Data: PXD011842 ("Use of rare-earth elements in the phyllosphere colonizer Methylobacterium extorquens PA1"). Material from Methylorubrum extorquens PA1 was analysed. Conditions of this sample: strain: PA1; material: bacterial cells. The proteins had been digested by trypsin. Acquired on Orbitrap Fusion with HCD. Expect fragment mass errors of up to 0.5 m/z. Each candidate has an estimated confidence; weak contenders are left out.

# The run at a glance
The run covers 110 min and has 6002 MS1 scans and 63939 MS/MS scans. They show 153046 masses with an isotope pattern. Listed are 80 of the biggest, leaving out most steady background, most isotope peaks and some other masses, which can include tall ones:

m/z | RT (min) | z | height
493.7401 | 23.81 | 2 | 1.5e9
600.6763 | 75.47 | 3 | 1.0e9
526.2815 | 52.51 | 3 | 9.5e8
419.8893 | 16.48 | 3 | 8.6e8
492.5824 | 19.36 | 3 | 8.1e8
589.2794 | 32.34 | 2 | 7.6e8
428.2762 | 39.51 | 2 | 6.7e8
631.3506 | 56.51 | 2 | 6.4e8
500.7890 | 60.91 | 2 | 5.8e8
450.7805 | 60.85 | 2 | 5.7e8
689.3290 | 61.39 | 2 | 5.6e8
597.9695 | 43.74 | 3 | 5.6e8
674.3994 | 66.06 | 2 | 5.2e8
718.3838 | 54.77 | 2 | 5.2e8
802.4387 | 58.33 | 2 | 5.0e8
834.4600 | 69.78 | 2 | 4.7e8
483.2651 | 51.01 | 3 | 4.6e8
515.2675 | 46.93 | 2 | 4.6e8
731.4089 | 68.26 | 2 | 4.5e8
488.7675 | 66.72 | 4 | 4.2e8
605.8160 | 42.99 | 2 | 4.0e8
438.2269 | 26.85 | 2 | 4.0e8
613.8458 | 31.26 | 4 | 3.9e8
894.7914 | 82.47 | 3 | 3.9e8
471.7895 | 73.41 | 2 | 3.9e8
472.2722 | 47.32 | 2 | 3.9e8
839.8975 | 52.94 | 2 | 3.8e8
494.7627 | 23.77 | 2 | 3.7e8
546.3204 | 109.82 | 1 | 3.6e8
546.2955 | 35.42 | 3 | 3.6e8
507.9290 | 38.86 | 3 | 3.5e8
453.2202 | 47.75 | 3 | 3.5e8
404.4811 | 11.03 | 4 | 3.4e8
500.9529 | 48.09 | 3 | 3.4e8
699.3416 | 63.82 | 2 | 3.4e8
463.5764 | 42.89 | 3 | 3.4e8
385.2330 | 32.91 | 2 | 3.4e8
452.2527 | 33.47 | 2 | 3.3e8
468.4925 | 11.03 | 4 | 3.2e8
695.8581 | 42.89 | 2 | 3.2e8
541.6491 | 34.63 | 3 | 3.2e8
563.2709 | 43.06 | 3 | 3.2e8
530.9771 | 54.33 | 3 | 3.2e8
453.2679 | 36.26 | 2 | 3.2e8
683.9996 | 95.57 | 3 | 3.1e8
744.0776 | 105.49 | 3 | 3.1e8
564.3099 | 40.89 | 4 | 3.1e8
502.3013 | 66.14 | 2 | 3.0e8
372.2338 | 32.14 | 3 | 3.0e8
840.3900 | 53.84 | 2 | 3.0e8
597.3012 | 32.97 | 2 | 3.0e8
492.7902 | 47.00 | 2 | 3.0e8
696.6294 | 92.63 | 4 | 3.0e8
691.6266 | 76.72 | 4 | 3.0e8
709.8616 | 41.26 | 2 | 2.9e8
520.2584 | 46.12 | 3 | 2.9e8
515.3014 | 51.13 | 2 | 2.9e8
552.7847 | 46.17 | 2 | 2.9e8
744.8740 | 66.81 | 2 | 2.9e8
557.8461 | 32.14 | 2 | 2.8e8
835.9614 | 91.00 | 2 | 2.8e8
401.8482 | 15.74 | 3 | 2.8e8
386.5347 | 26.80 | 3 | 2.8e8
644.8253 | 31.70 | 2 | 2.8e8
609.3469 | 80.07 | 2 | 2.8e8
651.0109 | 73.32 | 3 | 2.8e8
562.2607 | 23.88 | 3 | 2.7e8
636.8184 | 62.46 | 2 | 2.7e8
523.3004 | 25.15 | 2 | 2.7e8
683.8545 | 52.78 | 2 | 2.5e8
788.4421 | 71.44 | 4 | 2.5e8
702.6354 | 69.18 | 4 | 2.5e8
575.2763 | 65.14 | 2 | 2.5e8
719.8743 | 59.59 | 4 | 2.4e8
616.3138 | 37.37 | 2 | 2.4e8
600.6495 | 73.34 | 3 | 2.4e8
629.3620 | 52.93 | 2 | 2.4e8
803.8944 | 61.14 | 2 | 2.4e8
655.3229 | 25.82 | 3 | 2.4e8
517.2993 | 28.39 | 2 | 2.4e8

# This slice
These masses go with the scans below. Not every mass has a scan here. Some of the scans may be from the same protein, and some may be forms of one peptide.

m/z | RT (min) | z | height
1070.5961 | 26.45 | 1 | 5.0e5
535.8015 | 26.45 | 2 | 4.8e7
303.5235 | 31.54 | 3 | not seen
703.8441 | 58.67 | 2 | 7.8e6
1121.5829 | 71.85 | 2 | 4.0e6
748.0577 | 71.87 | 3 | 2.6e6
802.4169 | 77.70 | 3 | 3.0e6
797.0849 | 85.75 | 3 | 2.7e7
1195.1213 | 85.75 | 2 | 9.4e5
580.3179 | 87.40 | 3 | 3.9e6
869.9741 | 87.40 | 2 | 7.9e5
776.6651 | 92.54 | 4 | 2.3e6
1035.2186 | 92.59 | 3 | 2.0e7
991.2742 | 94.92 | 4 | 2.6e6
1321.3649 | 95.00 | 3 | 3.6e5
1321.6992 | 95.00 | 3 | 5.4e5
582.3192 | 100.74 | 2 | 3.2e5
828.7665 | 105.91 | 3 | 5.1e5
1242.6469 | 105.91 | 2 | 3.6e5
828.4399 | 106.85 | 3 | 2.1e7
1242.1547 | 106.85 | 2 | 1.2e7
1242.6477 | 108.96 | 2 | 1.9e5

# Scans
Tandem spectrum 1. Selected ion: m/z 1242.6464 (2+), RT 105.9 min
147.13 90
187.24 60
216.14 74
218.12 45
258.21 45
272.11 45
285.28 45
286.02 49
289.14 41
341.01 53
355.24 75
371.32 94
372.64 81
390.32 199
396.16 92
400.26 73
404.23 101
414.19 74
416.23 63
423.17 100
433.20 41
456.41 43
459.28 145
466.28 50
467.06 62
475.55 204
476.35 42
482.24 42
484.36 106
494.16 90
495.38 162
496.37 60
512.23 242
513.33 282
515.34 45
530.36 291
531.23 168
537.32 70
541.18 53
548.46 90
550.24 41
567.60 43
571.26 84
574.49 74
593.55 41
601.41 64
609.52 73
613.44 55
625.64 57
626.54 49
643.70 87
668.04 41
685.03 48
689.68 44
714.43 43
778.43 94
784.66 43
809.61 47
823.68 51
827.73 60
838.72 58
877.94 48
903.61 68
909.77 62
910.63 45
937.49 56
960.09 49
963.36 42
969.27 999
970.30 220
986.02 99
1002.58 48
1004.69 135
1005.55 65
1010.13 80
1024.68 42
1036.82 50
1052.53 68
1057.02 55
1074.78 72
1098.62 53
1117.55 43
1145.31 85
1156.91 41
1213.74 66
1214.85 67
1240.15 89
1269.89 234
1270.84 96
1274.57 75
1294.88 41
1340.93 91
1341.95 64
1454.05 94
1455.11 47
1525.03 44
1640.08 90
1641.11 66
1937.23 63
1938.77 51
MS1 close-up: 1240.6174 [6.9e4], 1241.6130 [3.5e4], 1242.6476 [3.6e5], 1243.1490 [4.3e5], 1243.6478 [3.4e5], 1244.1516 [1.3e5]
Interpreted peaks: [(147.13, "y1 or a2"), (218.12, "y2"), (272.11, "b3-NH3"), (390.32, "b4"), (404.23, "y4"), (459.28, "b5-H2O"), (475.55, "y5"), (530.36, "b6-H2O"), (548.46, "b6"), (574.49, "y6"), (714.43, "b8-H2O"), (827.73, "b9-H2O"), (903.61, "y9"), (969.27, "y20++"), (1002.58, "y10"), (1004.69, "y21++"), (1269.89, "y13"), (1270.84, "y13 13C"), (1340.93, "y14"), (1341.95, "y14 13C"), (1454.05, "y15"), (1455.11, "y15 13C"), (1525.03, "y16"), (1640.08, "y17"), (1641.11, "y17 13C"), (1937.23, "y20")]
Proposed sequence: SSNTSAPSLN[+0.9840]ALAGPLVESLVADAAK, 95%

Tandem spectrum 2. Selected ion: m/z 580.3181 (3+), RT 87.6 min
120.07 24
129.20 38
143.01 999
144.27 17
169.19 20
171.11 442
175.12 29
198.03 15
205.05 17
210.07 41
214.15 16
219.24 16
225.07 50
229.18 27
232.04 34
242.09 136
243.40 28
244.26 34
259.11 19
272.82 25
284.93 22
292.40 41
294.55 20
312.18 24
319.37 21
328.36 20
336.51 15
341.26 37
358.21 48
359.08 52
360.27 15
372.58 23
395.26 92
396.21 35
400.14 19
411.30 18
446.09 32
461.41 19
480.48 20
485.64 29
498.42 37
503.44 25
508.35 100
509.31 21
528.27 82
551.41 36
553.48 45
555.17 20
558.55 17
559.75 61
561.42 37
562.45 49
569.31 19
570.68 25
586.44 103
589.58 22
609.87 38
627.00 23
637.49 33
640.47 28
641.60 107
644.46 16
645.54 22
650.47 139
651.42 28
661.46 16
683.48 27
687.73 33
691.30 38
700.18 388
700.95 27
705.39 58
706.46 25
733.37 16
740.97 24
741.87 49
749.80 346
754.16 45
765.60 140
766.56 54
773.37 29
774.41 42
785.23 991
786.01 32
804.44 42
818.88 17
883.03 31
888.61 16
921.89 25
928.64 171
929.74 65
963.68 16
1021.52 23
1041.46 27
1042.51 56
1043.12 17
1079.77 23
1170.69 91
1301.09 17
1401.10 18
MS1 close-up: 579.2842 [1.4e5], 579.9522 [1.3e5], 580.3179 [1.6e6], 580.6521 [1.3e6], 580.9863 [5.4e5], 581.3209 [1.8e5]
Interpreted peaks: [(143.01, "a2"), (171.11, "b2"), (175.12, "y1"), (242.09, "b3"), (341.26, "b4"), (395.26, "y3"), (396.21, "y3 13C"), (508.35, "y4"), (509.31, "y4 13C"), (637.49, "y5"), (641.60, "y10-H2O++"), (650.47, "y10++"), (700.18, "y11++"), (749.80, "y12++"), (765.60, "y6"), (766.56, "y6 13C"), (785.23, "y13++"), (928.64, "y7"), (929.74, "y7 13C"), (1170.69, "y9")]
Proposed sequence: AVAVVEELYKELGYR, 99%

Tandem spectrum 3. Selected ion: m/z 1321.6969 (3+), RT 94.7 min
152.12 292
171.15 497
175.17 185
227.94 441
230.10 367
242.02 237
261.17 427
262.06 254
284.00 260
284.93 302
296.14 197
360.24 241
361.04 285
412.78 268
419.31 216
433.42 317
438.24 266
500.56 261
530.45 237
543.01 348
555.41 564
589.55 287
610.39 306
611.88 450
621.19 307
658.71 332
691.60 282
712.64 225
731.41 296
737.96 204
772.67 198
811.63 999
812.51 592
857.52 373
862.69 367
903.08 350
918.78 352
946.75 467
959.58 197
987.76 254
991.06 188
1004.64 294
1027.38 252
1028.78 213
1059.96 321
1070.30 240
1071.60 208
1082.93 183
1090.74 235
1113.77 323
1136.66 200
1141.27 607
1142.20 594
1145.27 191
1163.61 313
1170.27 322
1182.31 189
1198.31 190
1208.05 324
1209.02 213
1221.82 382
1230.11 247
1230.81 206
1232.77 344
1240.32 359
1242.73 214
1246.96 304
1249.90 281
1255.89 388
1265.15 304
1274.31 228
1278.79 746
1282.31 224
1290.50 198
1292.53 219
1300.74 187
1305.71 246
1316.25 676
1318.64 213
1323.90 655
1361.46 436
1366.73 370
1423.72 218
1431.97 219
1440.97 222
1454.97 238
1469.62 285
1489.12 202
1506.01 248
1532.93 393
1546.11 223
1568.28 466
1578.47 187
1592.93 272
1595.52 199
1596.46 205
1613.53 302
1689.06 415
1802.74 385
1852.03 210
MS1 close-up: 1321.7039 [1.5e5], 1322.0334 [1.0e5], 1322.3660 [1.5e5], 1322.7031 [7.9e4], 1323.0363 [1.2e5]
Interpreted peaks: none
Proposed sequence: none found

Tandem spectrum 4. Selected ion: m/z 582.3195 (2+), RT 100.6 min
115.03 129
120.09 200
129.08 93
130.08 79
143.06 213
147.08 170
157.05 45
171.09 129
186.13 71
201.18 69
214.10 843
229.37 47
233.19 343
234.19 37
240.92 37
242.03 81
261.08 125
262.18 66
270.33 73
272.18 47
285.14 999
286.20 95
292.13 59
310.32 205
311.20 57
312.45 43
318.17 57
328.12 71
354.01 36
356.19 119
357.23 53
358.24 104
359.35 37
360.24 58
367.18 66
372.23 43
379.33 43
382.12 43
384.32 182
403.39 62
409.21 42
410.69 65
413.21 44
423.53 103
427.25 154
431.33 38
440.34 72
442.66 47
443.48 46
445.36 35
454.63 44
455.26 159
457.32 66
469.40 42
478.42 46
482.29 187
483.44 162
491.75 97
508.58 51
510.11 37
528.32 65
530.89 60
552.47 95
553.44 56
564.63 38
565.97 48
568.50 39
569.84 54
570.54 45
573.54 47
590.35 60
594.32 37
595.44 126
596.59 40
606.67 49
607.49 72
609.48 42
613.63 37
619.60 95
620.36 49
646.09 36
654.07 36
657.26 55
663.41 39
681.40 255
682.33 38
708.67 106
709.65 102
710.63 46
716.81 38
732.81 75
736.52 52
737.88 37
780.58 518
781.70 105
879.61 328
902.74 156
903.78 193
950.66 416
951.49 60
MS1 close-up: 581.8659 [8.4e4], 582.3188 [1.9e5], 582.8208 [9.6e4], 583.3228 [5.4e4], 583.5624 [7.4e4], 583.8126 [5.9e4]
Interpreted peaks: [(115.03, "b1"), (129.08, "y1-H2O"), (147.08, "y1"), (186.13, "a2"), (214.10, "b2"), (285.14, "b3"), (310.32, "y2"), (356.19, "a4"), (384.32, "b4"), (423.53, "y3"), (552.47, "y4"), (594.32, "b6-H2O"), (663.41, "y5-H2O"), (681.40, "y5"), (682.33, "y5 13C"), (780.58, "y6"), (781.70, "y6 13C"), (879.61, "y7"), (950.66, "y8"), (951.49, "y8 13C")]
Proposed sequence: [+43.0058]-AVAVVEELYK, 85%; else another sequence or form, 15%

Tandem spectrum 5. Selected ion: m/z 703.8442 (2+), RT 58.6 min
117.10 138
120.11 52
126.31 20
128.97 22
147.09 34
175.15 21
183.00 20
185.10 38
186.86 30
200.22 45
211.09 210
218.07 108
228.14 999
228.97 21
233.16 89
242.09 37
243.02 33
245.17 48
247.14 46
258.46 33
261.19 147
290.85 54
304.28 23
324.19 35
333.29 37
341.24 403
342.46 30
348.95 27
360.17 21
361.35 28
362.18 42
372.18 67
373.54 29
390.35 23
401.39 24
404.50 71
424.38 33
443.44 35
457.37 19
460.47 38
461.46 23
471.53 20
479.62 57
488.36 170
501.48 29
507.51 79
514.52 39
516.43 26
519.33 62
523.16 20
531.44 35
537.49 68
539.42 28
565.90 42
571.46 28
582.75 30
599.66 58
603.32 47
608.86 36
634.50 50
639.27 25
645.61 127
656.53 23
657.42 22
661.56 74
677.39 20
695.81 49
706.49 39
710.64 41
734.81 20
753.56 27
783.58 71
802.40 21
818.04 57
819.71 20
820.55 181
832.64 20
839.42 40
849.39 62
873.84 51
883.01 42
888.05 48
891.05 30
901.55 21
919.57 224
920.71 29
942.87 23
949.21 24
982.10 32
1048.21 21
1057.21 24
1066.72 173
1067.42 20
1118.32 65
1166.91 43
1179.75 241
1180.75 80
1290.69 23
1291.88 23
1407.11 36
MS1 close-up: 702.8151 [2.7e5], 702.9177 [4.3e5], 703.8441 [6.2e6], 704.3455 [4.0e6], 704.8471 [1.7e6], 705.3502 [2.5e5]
Interpreted peaks: [(120.11, "immonium F"), (147.09, "y1"), (211.09, "b2-NH3"), (218.07, "y2"), (228.14, "b2"), (324.19, "b3-NH3"), (333.29, "y3"), (341.24, "b3"), (404.50, "y4"), (471.53, "b4-NH3"), (488.36, "b4"), (519.33, "y5"), (634.50, "y6"), (645.61, "y12-H2O++"), (802.40, "y8-H2O"), (820.55, "y8"), (901.55, "y9-H2O"), (919.57, "y9"), (920.71, "y9 13C"), (1066.72, "y10"), (1179.75, "y11"), (1180.75, "y11 13C"), (1290.69, "y12-NH3"), (1291.88, "y12-NH3 13C")]
Proposed sequence: VQLFVDADDADAK, 99%

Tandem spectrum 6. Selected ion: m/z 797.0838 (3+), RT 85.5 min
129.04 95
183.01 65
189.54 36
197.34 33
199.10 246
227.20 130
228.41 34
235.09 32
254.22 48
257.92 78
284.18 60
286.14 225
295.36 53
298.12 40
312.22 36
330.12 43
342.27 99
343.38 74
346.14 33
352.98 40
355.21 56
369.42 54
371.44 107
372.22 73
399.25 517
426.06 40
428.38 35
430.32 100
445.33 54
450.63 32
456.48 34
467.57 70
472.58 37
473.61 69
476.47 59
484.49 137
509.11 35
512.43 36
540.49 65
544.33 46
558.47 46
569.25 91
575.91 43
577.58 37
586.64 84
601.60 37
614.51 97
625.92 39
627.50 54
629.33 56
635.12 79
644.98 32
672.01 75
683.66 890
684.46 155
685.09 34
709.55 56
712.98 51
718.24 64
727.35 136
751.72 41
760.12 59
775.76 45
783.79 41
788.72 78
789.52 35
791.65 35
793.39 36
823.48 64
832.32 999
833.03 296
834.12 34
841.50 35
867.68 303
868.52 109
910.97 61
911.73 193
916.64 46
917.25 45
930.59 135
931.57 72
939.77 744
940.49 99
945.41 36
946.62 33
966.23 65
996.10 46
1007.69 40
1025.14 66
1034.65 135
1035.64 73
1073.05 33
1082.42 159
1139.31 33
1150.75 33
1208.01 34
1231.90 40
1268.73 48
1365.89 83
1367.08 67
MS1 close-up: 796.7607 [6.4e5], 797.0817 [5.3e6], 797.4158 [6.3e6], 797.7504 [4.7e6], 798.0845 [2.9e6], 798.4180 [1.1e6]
Interpreted peaks: [(199.10, "a2"), (227.20, "b2"), (342.27, "b3"), (399.25, "b4"), (512.43, "b5"), (544.33, "y5-H2O"), (569.25, "b6"), (586.64, "y10++"), (683.66, "y12++ or y20+++"), (832.32, "y15++"), (867.68, "y16++"), (910.97, "y17++"), (930.59, "y18-H2O++"), (939.77, "y18++"), (996.10, "y19++"), (1034.65, "y9"), (1035.64, "y9 13C"), (1082.42, "y21++"), (1268.73, "y11"), (1365.89, "y12"), (1367.08, "y12 13C")]
Proposed sequence: ILDGIGSAPLSPPHPDFIQAMGR, 99%

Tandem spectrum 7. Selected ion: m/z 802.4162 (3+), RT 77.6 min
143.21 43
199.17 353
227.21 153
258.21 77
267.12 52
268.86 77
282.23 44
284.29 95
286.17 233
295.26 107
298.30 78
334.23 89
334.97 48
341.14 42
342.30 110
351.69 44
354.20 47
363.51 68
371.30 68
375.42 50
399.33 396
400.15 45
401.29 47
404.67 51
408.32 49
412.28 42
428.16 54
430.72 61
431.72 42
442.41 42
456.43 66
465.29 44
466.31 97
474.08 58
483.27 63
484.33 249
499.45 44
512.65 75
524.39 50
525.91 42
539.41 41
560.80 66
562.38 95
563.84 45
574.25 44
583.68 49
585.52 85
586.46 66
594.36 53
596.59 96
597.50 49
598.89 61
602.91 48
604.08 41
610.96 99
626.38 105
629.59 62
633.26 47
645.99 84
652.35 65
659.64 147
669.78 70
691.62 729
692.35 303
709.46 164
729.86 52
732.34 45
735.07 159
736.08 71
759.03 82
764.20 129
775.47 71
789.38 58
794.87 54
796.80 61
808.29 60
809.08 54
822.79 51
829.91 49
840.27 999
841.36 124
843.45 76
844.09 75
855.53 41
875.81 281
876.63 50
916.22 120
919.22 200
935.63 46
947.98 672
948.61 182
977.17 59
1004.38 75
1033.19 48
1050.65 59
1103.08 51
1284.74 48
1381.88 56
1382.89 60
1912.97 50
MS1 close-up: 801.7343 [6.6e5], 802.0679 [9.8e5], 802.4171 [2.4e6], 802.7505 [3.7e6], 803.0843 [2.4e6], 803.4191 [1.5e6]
Relative to scan 6, this peptide measures about 16.00 Da heavier. Shared peaks include that scan's b2, b3 and b4. Moved by the same mass, divided by the ion's charge: scan 6's y9 to 1050.65, y10++ to 594.36, y11 to 1284.74, y12 to 1381.88, y15++ to 840.27.
Interpreted peaks: [(199.17, "a2"), (227.21, "b2"), (342.30, "b3"), (399.33, "b4"), (400.15, "b4 13C"), (484.33, "a5 or y13-H2O+++"), (525.91, "y9++"), (594.36, "y10++"), (691.62, "y12++ or y6"), (709.46, "b8-H2O"), (735.07, "y13++"), (759.03, "y22-H2O+++"), (840.27, "y15++"), (875.81, "y16++"), (919.22, "y17++"), (1004.38, "y19++"), (1050.65, "y9"), (1284.74, "y11"), (1381.88, "y12"), (1382.89, "y12 13C")]
Proposed sequence: ILDGIGSAPLSPPHPDFIQAM[+15.9949]GR, 95%

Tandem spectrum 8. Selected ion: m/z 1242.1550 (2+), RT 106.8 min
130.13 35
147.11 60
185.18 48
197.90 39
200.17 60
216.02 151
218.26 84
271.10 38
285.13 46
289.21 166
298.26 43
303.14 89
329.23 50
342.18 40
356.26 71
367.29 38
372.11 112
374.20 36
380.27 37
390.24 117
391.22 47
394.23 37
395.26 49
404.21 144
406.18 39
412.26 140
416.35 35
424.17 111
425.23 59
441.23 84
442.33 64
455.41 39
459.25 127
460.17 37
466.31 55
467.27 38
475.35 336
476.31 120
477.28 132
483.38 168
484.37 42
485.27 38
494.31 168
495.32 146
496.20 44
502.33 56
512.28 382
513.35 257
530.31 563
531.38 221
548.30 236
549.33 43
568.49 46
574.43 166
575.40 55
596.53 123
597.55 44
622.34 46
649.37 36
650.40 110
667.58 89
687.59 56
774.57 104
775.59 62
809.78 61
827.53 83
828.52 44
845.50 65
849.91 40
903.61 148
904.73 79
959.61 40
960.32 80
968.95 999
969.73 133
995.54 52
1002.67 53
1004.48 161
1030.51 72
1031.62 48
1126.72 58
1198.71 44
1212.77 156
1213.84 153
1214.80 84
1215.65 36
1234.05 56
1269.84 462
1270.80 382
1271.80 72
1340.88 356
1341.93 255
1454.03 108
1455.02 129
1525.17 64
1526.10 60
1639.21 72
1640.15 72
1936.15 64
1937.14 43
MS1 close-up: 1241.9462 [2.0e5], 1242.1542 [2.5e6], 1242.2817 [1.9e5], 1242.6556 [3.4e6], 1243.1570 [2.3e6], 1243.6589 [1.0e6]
Compared with scan 1, the neutral mass is about 0.98 Da lighter. Recurring here: scan 1's y5, y6, y9, y13, y14, y15, y20++ and y21++.
Interpreted peaks: [(130.13, "y1-NH3"), (200.17, "y2-H2O"), (218.26, "y2"), (271.10, "b3-H2O"), (289.21, "b3 or y3"), (372.11, "b4-H2O"), (390.24, "b4"), (404.21, "y4"), (459.25, "b5-H2O"), (475.35, "y5"), (476.31, "y5 13C"), (477.28, "b5"), (530.31, "b6-H2O"), (548.30, "b6"), (549.33, "b6 13C"), (574.43, "y6"), (575.40, "y6 13C"), (687.59, "y7"), (774.57, "y8"), (775.59, "y8 13C"), (827.53, "b9-H2O"), (845.50, "b9"), (903.61, "y9"), (904.73, "y9 13C"), (959.61, "b10"), (968.95, "y20++"), (1004.48, "y21++"), (1030.51, "b11"), (1031.62, "b11 13C"), (1126.72, "b12-NH3"), (1198.71, "y25++"), (1212.77, "y12"), (1269.84, "y13"), (1270.80, "y13 13C"), (1340.88, "y14"), (1341.93, "y14 13C"), (1454.03, "y15"), (1936.15, "y20"), (1937.14, "y20 13C")]
Proposed sequence: SSNTSAPSLNALAGPLVESLVADAAK, 99%

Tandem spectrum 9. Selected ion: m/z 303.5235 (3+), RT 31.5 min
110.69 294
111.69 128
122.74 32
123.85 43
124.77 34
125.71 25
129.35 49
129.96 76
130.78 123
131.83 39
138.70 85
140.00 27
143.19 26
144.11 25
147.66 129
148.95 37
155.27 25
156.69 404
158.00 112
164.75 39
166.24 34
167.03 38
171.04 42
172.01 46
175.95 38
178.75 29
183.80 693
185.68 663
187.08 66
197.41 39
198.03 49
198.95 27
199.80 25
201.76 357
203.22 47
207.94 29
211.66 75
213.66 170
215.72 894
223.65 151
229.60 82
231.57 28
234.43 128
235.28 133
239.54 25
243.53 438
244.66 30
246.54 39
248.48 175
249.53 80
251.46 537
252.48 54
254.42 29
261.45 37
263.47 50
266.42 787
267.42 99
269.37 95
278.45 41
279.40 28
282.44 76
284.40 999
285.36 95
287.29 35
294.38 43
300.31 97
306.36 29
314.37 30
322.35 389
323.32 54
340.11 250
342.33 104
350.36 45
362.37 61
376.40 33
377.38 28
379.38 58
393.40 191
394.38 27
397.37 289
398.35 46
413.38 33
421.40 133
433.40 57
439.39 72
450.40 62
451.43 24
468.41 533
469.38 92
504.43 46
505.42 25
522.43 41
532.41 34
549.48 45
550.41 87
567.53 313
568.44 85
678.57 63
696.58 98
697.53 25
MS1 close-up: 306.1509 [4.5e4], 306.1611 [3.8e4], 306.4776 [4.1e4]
Interpreted peaks: [(284.40, "y2 or y5++"), (314.37, "a3"), (342.33, "b3"), (397.37, "y3"), (398.35, "y3 13C"), (468.41, "y4"), (469.38, "y4 13C"), (567.53, "y5"), (568.44, "y5 13C"), (696.58, "y6"), (697.53, "y6 13C")]
Proposed sequence: VLEVALHK, 95%

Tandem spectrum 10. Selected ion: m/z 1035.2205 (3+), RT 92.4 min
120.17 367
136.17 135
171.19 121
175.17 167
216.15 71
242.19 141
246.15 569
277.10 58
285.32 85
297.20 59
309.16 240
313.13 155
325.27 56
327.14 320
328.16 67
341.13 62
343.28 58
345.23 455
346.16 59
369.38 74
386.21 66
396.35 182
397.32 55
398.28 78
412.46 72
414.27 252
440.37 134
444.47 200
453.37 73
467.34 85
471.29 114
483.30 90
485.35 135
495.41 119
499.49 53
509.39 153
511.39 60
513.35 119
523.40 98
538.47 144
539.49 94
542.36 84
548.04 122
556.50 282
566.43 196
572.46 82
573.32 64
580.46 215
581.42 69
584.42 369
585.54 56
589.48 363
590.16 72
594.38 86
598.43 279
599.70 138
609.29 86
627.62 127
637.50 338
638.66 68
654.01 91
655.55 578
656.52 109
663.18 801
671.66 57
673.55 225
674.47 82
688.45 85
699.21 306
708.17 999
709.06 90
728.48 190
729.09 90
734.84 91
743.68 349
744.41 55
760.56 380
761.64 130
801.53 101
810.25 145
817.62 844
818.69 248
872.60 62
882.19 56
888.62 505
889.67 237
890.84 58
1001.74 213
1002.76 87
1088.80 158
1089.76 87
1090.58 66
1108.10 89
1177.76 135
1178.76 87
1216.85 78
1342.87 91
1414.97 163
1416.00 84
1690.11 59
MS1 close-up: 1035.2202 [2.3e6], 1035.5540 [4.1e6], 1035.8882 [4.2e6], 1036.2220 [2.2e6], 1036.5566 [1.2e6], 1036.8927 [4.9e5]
Interpreted peaks: [(120.17, "immonium F"), (136.17, "immonium Y"), (171.19, "b2"), (175.17, "y1"), (242.19, "b3"), (246.15, "y2"), (285.32, "a4"), (313.13, "b4"), (345.23, "y3"), (396.35, "b5-H2O"), (397.32, "b5-H2O 13C"), (414.27, "b5"), (444.47, "y4"), (453.37, "b6-H2O"), (471.29, "b6"), (548.04, "b12++"), (556.50, "a7"), (566.43, "b7-H2O"), (572.46, "y5"), (584.42, "b7"), (585.54, "b7 13C"), (609.29, "y12++"), (637.50, "b8-H2O"), (638.66, "b8-H2O 13C"), (655.55, "b8"), (656.52, "b8 13C"), (673.55, "y6"), (674.47, "y6 13C"), (708.17, "y14++"), (728.48, "b15++"), (743.68, "y15++"), (760.56, "y7"), (761.64, "y7 13C"), (810.25, "b16++"), (817.62, "y8"), (818.69, "y8 13C"), (872.60, "y17-H2O++"), (888.62, "y9"), (889.67, "y9 13C"), (1001.74, "y10"), (1002.76, "y10 13C"), (1088.80, "y11"), (1089.76, "y11 13C"), (1177.76, "b13-H2O"), (1342.87, "b14"), (1414.97, "y14"), (1416.00, "y14 13C"), (1690.11, "b17")]
Proposed sequence: VAAATGLAPENVTFIYAPTQSLAGSTQVVAR, 99%

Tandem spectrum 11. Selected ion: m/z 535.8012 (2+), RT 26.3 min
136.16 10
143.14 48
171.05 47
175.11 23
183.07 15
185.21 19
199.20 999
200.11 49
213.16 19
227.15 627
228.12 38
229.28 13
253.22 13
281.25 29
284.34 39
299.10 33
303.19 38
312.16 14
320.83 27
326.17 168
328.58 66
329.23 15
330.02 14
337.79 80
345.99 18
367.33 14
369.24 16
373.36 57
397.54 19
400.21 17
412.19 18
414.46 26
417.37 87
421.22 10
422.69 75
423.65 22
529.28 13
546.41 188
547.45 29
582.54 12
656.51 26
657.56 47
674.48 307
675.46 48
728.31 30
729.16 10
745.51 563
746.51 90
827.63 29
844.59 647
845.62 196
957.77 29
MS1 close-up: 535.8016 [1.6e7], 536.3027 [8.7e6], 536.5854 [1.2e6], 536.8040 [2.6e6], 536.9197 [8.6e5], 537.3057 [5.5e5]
Interpreted peaks: [(175.11, "y1"), (199.20, "a2"), (227.15, "b2"), (303.19, "y3"), (337.79, "y6++"), (373.36, "y7++"), (417.37, "y4"), (546.41, "y5"), (547.45, "y5 13C"), (656.51, "y6-H2O"), (657.56, "y6-NH3"), (674.48, "y6"), (675.46, "y6 13C"), (745.51, "y7"), (746.51, "y7 13C"), (827.63, "y8-NH3"), (844.59, "y8"), (845.62, "y8 13C"), (957.77, "y9")]
Proposed sequence: LIVAQENGAR, 99%

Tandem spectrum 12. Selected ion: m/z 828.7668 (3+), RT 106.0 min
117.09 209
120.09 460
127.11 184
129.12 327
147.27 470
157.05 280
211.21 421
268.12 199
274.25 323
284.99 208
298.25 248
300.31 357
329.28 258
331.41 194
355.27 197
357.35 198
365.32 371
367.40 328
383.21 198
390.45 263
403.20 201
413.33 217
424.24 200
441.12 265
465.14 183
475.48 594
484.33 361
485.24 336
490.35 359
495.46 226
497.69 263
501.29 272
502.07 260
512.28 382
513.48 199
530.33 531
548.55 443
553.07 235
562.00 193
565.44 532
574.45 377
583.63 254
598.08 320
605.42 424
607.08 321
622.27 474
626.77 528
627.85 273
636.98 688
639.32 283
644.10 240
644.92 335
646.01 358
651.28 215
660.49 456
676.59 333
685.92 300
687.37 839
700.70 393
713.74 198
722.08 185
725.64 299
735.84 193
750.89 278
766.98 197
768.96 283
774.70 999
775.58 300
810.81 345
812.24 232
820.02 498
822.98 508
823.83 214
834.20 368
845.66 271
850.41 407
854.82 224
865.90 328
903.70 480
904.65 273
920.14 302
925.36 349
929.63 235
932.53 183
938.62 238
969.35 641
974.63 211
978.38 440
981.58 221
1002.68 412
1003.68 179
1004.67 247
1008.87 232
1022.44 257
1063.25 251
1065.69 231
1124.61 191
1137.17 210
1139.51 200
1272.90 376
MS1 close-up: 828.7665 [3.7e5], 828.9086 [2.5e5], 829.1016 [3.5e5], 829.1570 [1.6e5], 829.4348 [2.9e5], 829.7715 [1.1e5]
Same neutral mass as scan 1, at another charge and at about the same time. Shared peaks include that scan's b4, b6, y5, y6, y9, y10, y20++ and y21++.
Interpreted peaks: [(147.27, "y1"), (390.45, "b4"), (475.48, "y5"), (548.55, "b6"), (574.45, "y6"), (636.98, "b14++"), (687.37, "y7"), (774.70, "y8"), (775.58, "y8 13C"), (822.98, "precursor-H2O+++"), (845.66, "b9"), (903.70, "y9"), (904.65, "y9 13C"), (969.35, "y20++"), (1002.68, "y10"), (1003.68, "y10 13C"), (1004.67, "y21++"), (1272.90, "b14")]
Proposed sequence: SSNTSAPSLN[+0.9840]ALAGPLVESLVADAAK, 75%; else another sequence or form, 25%

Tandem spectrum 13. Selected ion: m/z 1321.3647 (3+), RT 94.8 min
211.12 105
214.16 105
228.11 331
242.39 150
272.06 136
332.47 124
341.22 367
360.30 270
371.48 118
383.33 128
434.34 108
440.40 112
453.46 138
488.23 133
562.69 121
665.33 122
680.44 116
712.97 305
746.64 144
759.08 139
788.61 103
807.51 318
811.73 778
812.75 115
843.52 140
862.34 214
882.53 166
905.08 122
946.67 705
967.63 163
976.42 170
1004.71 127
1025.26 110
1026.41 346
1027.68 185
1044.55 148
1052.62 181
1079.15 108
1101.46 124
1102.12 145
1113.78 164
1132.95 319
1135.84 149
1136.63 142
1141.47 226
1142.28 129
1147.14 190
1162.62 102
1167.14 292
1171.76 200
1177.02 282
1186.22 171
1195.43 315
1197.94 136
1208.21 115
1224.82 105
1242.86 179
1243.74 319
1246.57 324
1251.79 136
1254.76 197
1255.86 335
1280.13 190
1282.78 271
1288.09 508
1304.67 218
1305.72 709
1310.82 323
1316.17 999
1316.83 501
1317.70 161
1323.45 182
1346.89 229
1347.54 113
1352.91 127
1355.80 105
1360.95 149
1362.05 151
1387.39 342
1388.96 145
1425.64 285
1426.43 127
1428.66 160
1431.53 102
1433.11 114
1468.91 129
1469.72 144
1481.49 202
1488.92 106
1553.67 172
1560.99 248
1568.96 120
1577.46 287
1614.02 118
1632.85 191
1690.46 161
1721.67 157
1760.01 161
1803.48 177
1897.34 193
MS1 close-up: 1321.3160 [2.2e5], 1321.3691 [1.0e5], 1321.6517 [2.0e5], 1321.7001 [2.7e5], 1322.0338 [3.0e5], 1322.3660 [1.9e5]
Interpreted peaks: [(214.16, "a3"), (242.39, "b3"), (341.22, "b4"), (360.30, "y3"), (440.40, "b5"), (680.44, "b7-H2O"), (811.73, "y8 or b8"), (882.53, "y9"), (1026.41, "y11"), (1052.62, "b19-H2O++"), (1113.78, "y12"), (1162.62, "b21++"), (1208.21, "y34+++"), (1242.86, "y13"), (1254.76, "b23++"), (1304.67, "b24++"), (1316.83, "a12"), (1355.80, "y14"), (1360.95, "b25++"), (1425.64, "b26++"), (1468.91, "b27++"), (1632.85, "y31++")]
Proposed sequence: AVAVVEELYKELGYRDNATTTALVLESGSAPPASVVNK, 90%

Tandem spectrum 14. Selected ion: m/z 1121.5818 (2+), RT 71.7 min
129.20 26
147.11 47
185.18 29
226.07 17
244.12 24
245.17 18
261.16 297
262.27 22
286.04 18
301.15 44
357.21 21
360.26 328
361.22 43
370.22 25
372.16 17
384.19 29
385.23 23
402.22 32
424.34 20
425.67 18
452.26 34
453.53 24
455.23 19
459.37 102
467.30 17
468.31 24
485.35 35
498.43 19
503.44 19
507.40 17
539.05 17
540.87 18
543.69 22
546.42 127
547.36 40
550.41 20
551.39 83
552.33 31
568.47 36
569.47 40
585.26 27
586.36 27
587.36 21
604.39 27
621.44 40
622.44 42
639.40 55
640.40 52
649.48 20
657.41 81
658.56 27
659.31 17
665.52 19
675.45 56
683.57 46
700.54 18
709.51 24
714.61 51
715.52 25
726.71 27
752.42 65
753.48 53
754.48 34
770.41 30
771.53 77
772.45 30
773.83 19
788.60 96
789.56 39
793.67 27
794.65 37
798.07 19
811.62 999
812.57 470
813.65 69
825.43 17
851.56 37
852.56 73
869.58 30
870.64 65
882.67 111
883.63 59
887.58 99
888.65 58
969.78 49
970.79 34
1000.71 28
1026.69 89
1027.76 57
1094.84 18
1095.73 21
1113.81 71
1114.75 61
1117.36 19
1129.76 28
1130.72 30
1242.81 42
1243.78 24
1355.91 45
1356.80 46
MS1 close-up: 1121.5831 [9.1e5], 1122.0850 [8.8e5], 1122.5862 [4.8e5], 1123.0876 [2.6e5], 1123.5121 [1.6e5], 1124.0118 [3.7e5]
Relative to scan 13, this peptide measures about 1719.92 Da lighter. Recurring here: scan 13's y3, y9, y11, y12, y13 and y14.
Interpreted peaks: [(129.20, "y1-H2O"), (147.11, "y1"), (261.16, "y2"), (301.15, "b3"), (360.26, "y3"), (361.22, "y3 13C"), (384.19, "b4-H2O"), (402.22, "b4"), (459.37, "y4"), (485.35, "b5-H2O"), (546.42, "y5"), (547.36, "y5 13C"), (604.39, "b6"), (657.41, "b7-H2O"), (658.56, "b7-H2O 13C"), (675.45, "b7"), (714.61, "y7"), (715.52, "y7 13C"), (770.41, "b8-H2O"), (771.53, "b8-NH3"), (772.45, "b8-NH3 13C"), (788.60, "b8"), (789.56, "b8 13C"), (793.67, "y8-H2O"), (794.65, "y8-NH3"), (811.62, "y8"), (812.57, "y8 13C"), (869.58, "b9-H2O"), (882.67, "y9"), (883.63, "y9 13C"), (887.58, "b9"), (888.65, "b9 13C"), (969.78, "y10"), (970.79, "y10 13C"), (1000.71, "b10"), (1026.69, "y11"), (1027.76, "y11 13C"), (1095.73, "y12-H2O"), (1113.81, "y12"), (1114.75, "y12 13C"), (1129.76, "b11"), (1242.81, "y13"), (1243.78, "y13 13C"), (1355.91, "y14"), (1356.80, "y14 13C")]
Proposed sequence: DNATTTALVLESGSAPPASVVNK, 99%

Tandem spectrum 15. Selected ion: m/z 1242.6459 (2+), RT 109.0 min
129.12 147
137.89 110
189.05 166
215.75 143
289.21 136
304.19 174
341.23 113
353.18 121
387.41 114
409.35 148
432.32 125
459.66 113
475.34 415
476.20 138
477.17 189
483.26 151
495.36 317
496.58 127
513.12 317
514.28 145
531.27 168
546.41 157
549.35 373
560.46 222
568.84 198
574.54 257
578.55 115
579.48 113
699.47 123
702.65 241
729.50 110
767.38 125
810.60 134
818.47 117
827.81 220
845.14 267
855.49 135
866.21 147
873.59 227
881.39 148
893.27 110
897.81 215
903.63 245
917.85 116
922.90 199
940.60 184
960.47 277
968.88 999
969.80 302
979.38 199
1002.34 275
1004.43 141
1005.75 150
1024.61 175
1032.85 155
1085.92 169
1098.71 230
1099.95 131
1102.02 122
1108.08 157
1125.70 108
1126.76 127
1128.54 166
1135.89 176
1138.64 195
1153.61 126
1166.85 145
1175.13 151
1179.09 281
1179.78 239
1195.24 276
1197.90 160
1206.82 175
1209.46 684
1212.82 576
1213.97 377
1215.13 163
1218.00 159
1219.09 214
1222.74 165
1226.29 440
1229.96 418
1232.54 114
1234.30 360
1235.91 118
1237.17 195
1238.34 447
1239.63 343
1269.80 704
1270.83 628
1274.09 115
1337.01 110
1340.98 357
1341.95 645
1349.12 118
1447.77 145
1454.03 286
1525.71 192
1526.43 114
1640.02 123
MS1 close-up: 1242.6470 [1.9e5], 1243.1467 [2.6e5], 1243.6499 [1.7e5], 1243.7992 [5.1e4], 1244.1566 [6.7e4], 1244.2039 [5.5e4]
The same precursor as scan 1, but 3 min later. Shared peaks include that scan's y5, y6, y9, y13, y14, y15 and y17.
Interpreted peaks: [(129.12, "y1-H2O"), (289.21, "b3 or y3"), (475.34, "y5"), (476.20, "y5 13C"), (477.17, "b5"), (531.27, "b6-NH3"), (574.54, "y6"), (903.63, "y9"), (960.47, "b10"), (1098.71, "y11-NH3 or y23++"), (1126.76, "b12-H2O"), (1212.82, "y12"), (1213.97, "y12 13C"), (1269.80, "y13"), (1270.83, "y13 13C"), (1340.98, "y14"), (1454.03, "y15"), (1640.02, "y17")]
Proposed sequence: SSNTSAPSLN[+0.9840]ALAGPLVESLVADAAK, 90%

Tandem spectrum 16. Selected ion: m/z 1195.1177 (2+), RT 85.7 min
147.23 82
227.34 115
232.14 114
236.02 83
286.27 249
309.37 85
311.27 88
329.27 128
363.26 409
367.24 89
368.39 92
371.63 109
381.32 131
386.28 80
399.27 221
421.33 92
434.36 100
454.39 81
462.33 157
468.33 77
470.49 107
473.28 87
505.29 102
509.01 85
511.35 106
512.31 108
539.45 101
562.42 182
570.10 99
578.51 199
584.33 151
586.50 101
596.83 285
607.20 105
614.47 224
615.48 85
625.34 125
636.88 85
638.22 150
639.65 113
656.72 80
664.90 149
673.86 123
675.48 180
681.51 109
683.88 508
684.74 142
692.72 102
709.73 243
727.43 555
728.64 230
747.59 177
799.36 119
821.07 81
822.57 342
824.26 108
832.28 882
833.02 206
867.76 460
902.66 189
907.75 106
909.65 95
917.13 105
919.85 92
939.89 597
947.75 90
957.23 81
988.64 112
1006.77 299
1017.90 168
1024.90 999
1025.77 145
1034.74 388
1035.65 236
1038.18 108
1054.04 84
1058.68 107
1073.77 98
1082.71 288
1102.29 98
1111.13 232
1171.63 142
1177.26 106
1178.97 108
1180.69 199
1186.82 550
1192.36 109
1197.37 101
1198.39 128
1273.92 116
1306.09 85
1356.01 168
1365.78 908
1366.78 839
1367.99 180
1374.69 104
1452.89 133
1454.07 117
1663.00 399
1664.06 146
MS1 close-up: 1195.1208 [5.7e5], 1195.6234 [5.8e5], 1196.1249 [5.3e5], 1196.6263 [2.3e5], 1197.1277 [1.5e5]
Same neutral mass as scan 6, at another charge and at about the same time. Shared peaks include that scan's b2, b4, b5, y9, y12, y15++, y16++ and y18++.
Interpreted peaks: [(227.34, "b2"), (232.14, "y2"), (363.26, "y3"), (381.32, "b4-H2O"), (399.27, "b4"), (434.36, "y4"), (512.31, "b5"), (562.42, "y5"), (675.48, "y6"), (727.43, "b8"), (822.57, "y7"), (832.28, "y15++"), (867.76, "y16++"), (909.65, "a10"), (939.89, "y18++"), (1006.77, "b11-H2O"), (1024.90, "y20++ or b11"), (1034.74, "y9"), (1035.65, "y9 13C"), (1171.63, "y10"), (1356.01, "b14"), (1365.78, "y12"), (1366.78, "y12 13C"), (1452.89, "y13 or b15"), (1663.00, "y15"), (1664.06, "y15 13C")]
Proposed sequence: ILDGIGSAPLSPPHPDFIQAMGR, 99%

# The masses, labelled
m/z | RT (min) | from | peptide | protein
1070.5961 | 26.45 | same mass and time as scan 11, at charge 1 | LIVAQENGAR | mch
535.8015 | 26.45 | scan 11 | LIVAQENGAR | mch
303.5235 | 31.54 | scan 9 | VLEVALHK | mch
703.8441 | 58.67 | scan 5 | VQLFVDADDADAK | mch
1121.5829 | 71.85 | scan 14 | DNATTTALVLESGSAPPASVVNK | mch
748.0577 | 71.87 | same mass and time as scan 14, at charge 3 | DNATTTALVLESGSAPPASVVNK | mch
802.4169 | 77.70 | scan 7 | ILDGIGSAPLSPPHPDFIQAM[+15.9949]GR | mch
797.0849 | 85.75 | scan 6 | ILDGIGSAPLSPPHPDFIQAMGR | mch
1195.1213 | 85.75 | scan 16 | ILDGIGSAPLSPPHPDFIQAMGR | mch
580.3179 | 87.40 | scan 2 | AVAVVEELYKELGYR | mch
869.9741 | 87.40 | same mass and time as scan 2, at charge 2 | AVAVVEELYKELGYR | mch
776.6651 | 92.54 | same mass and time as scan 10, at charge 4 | VAAATGLAPENVTFIYAPTQSLAGSTQVVAR | mch
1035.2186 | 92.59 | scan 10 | VAAATGLAPENVTFIYAPTQSLAGSTQVVAR | mch
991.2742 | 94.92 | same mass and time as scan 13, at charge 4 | AVAVVEELYKELGYRDNATTTALVLESGSAPPASVVNK | mch
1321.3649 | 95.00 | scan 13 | AVAVVEELYKELGYRDNATTTALVLESGSAPPASVVNK | mch
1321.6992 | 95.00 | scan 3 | not assigned | -
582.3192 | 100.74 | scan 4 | [+43.0058]-AVAVVEELYK | mch
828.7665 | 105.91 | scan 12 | SSNTSAPSLN[+0.9840]ALAGPLVESLVADAAK (uncertain) | mch, if the peptide is right
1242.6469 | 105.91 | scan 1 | SSNTSAPSLN[+0.9840]ALAGPLVESLVADAAK | mch
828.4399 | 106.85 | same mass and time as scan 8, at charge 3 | SSNTSAPSLNALAGPLVESLVADAAK | mch
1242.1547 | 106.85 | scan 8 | SSNTSAPSLNALAGPLVESLVADAAK | mch
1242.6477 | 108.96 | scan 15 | SSNTSAPSLN[+0.9840]ALAGPLVESLVADAAK | mch

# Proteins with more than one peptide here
- Scans 1, 2, 4, 5, 6, 7, 8, 9, 10, 11, 13, 14, 15 and 16: 10 peptides of Methenyltetrahydromethanopterin cyclohydrolase (mch, A0A1P8QVI0, Methylorubrum extorquens). These scans cover residues 2-27, 30-39, 123-199, 210-232 and 243-255 of its 323 residues. Scan 12 may belong here too.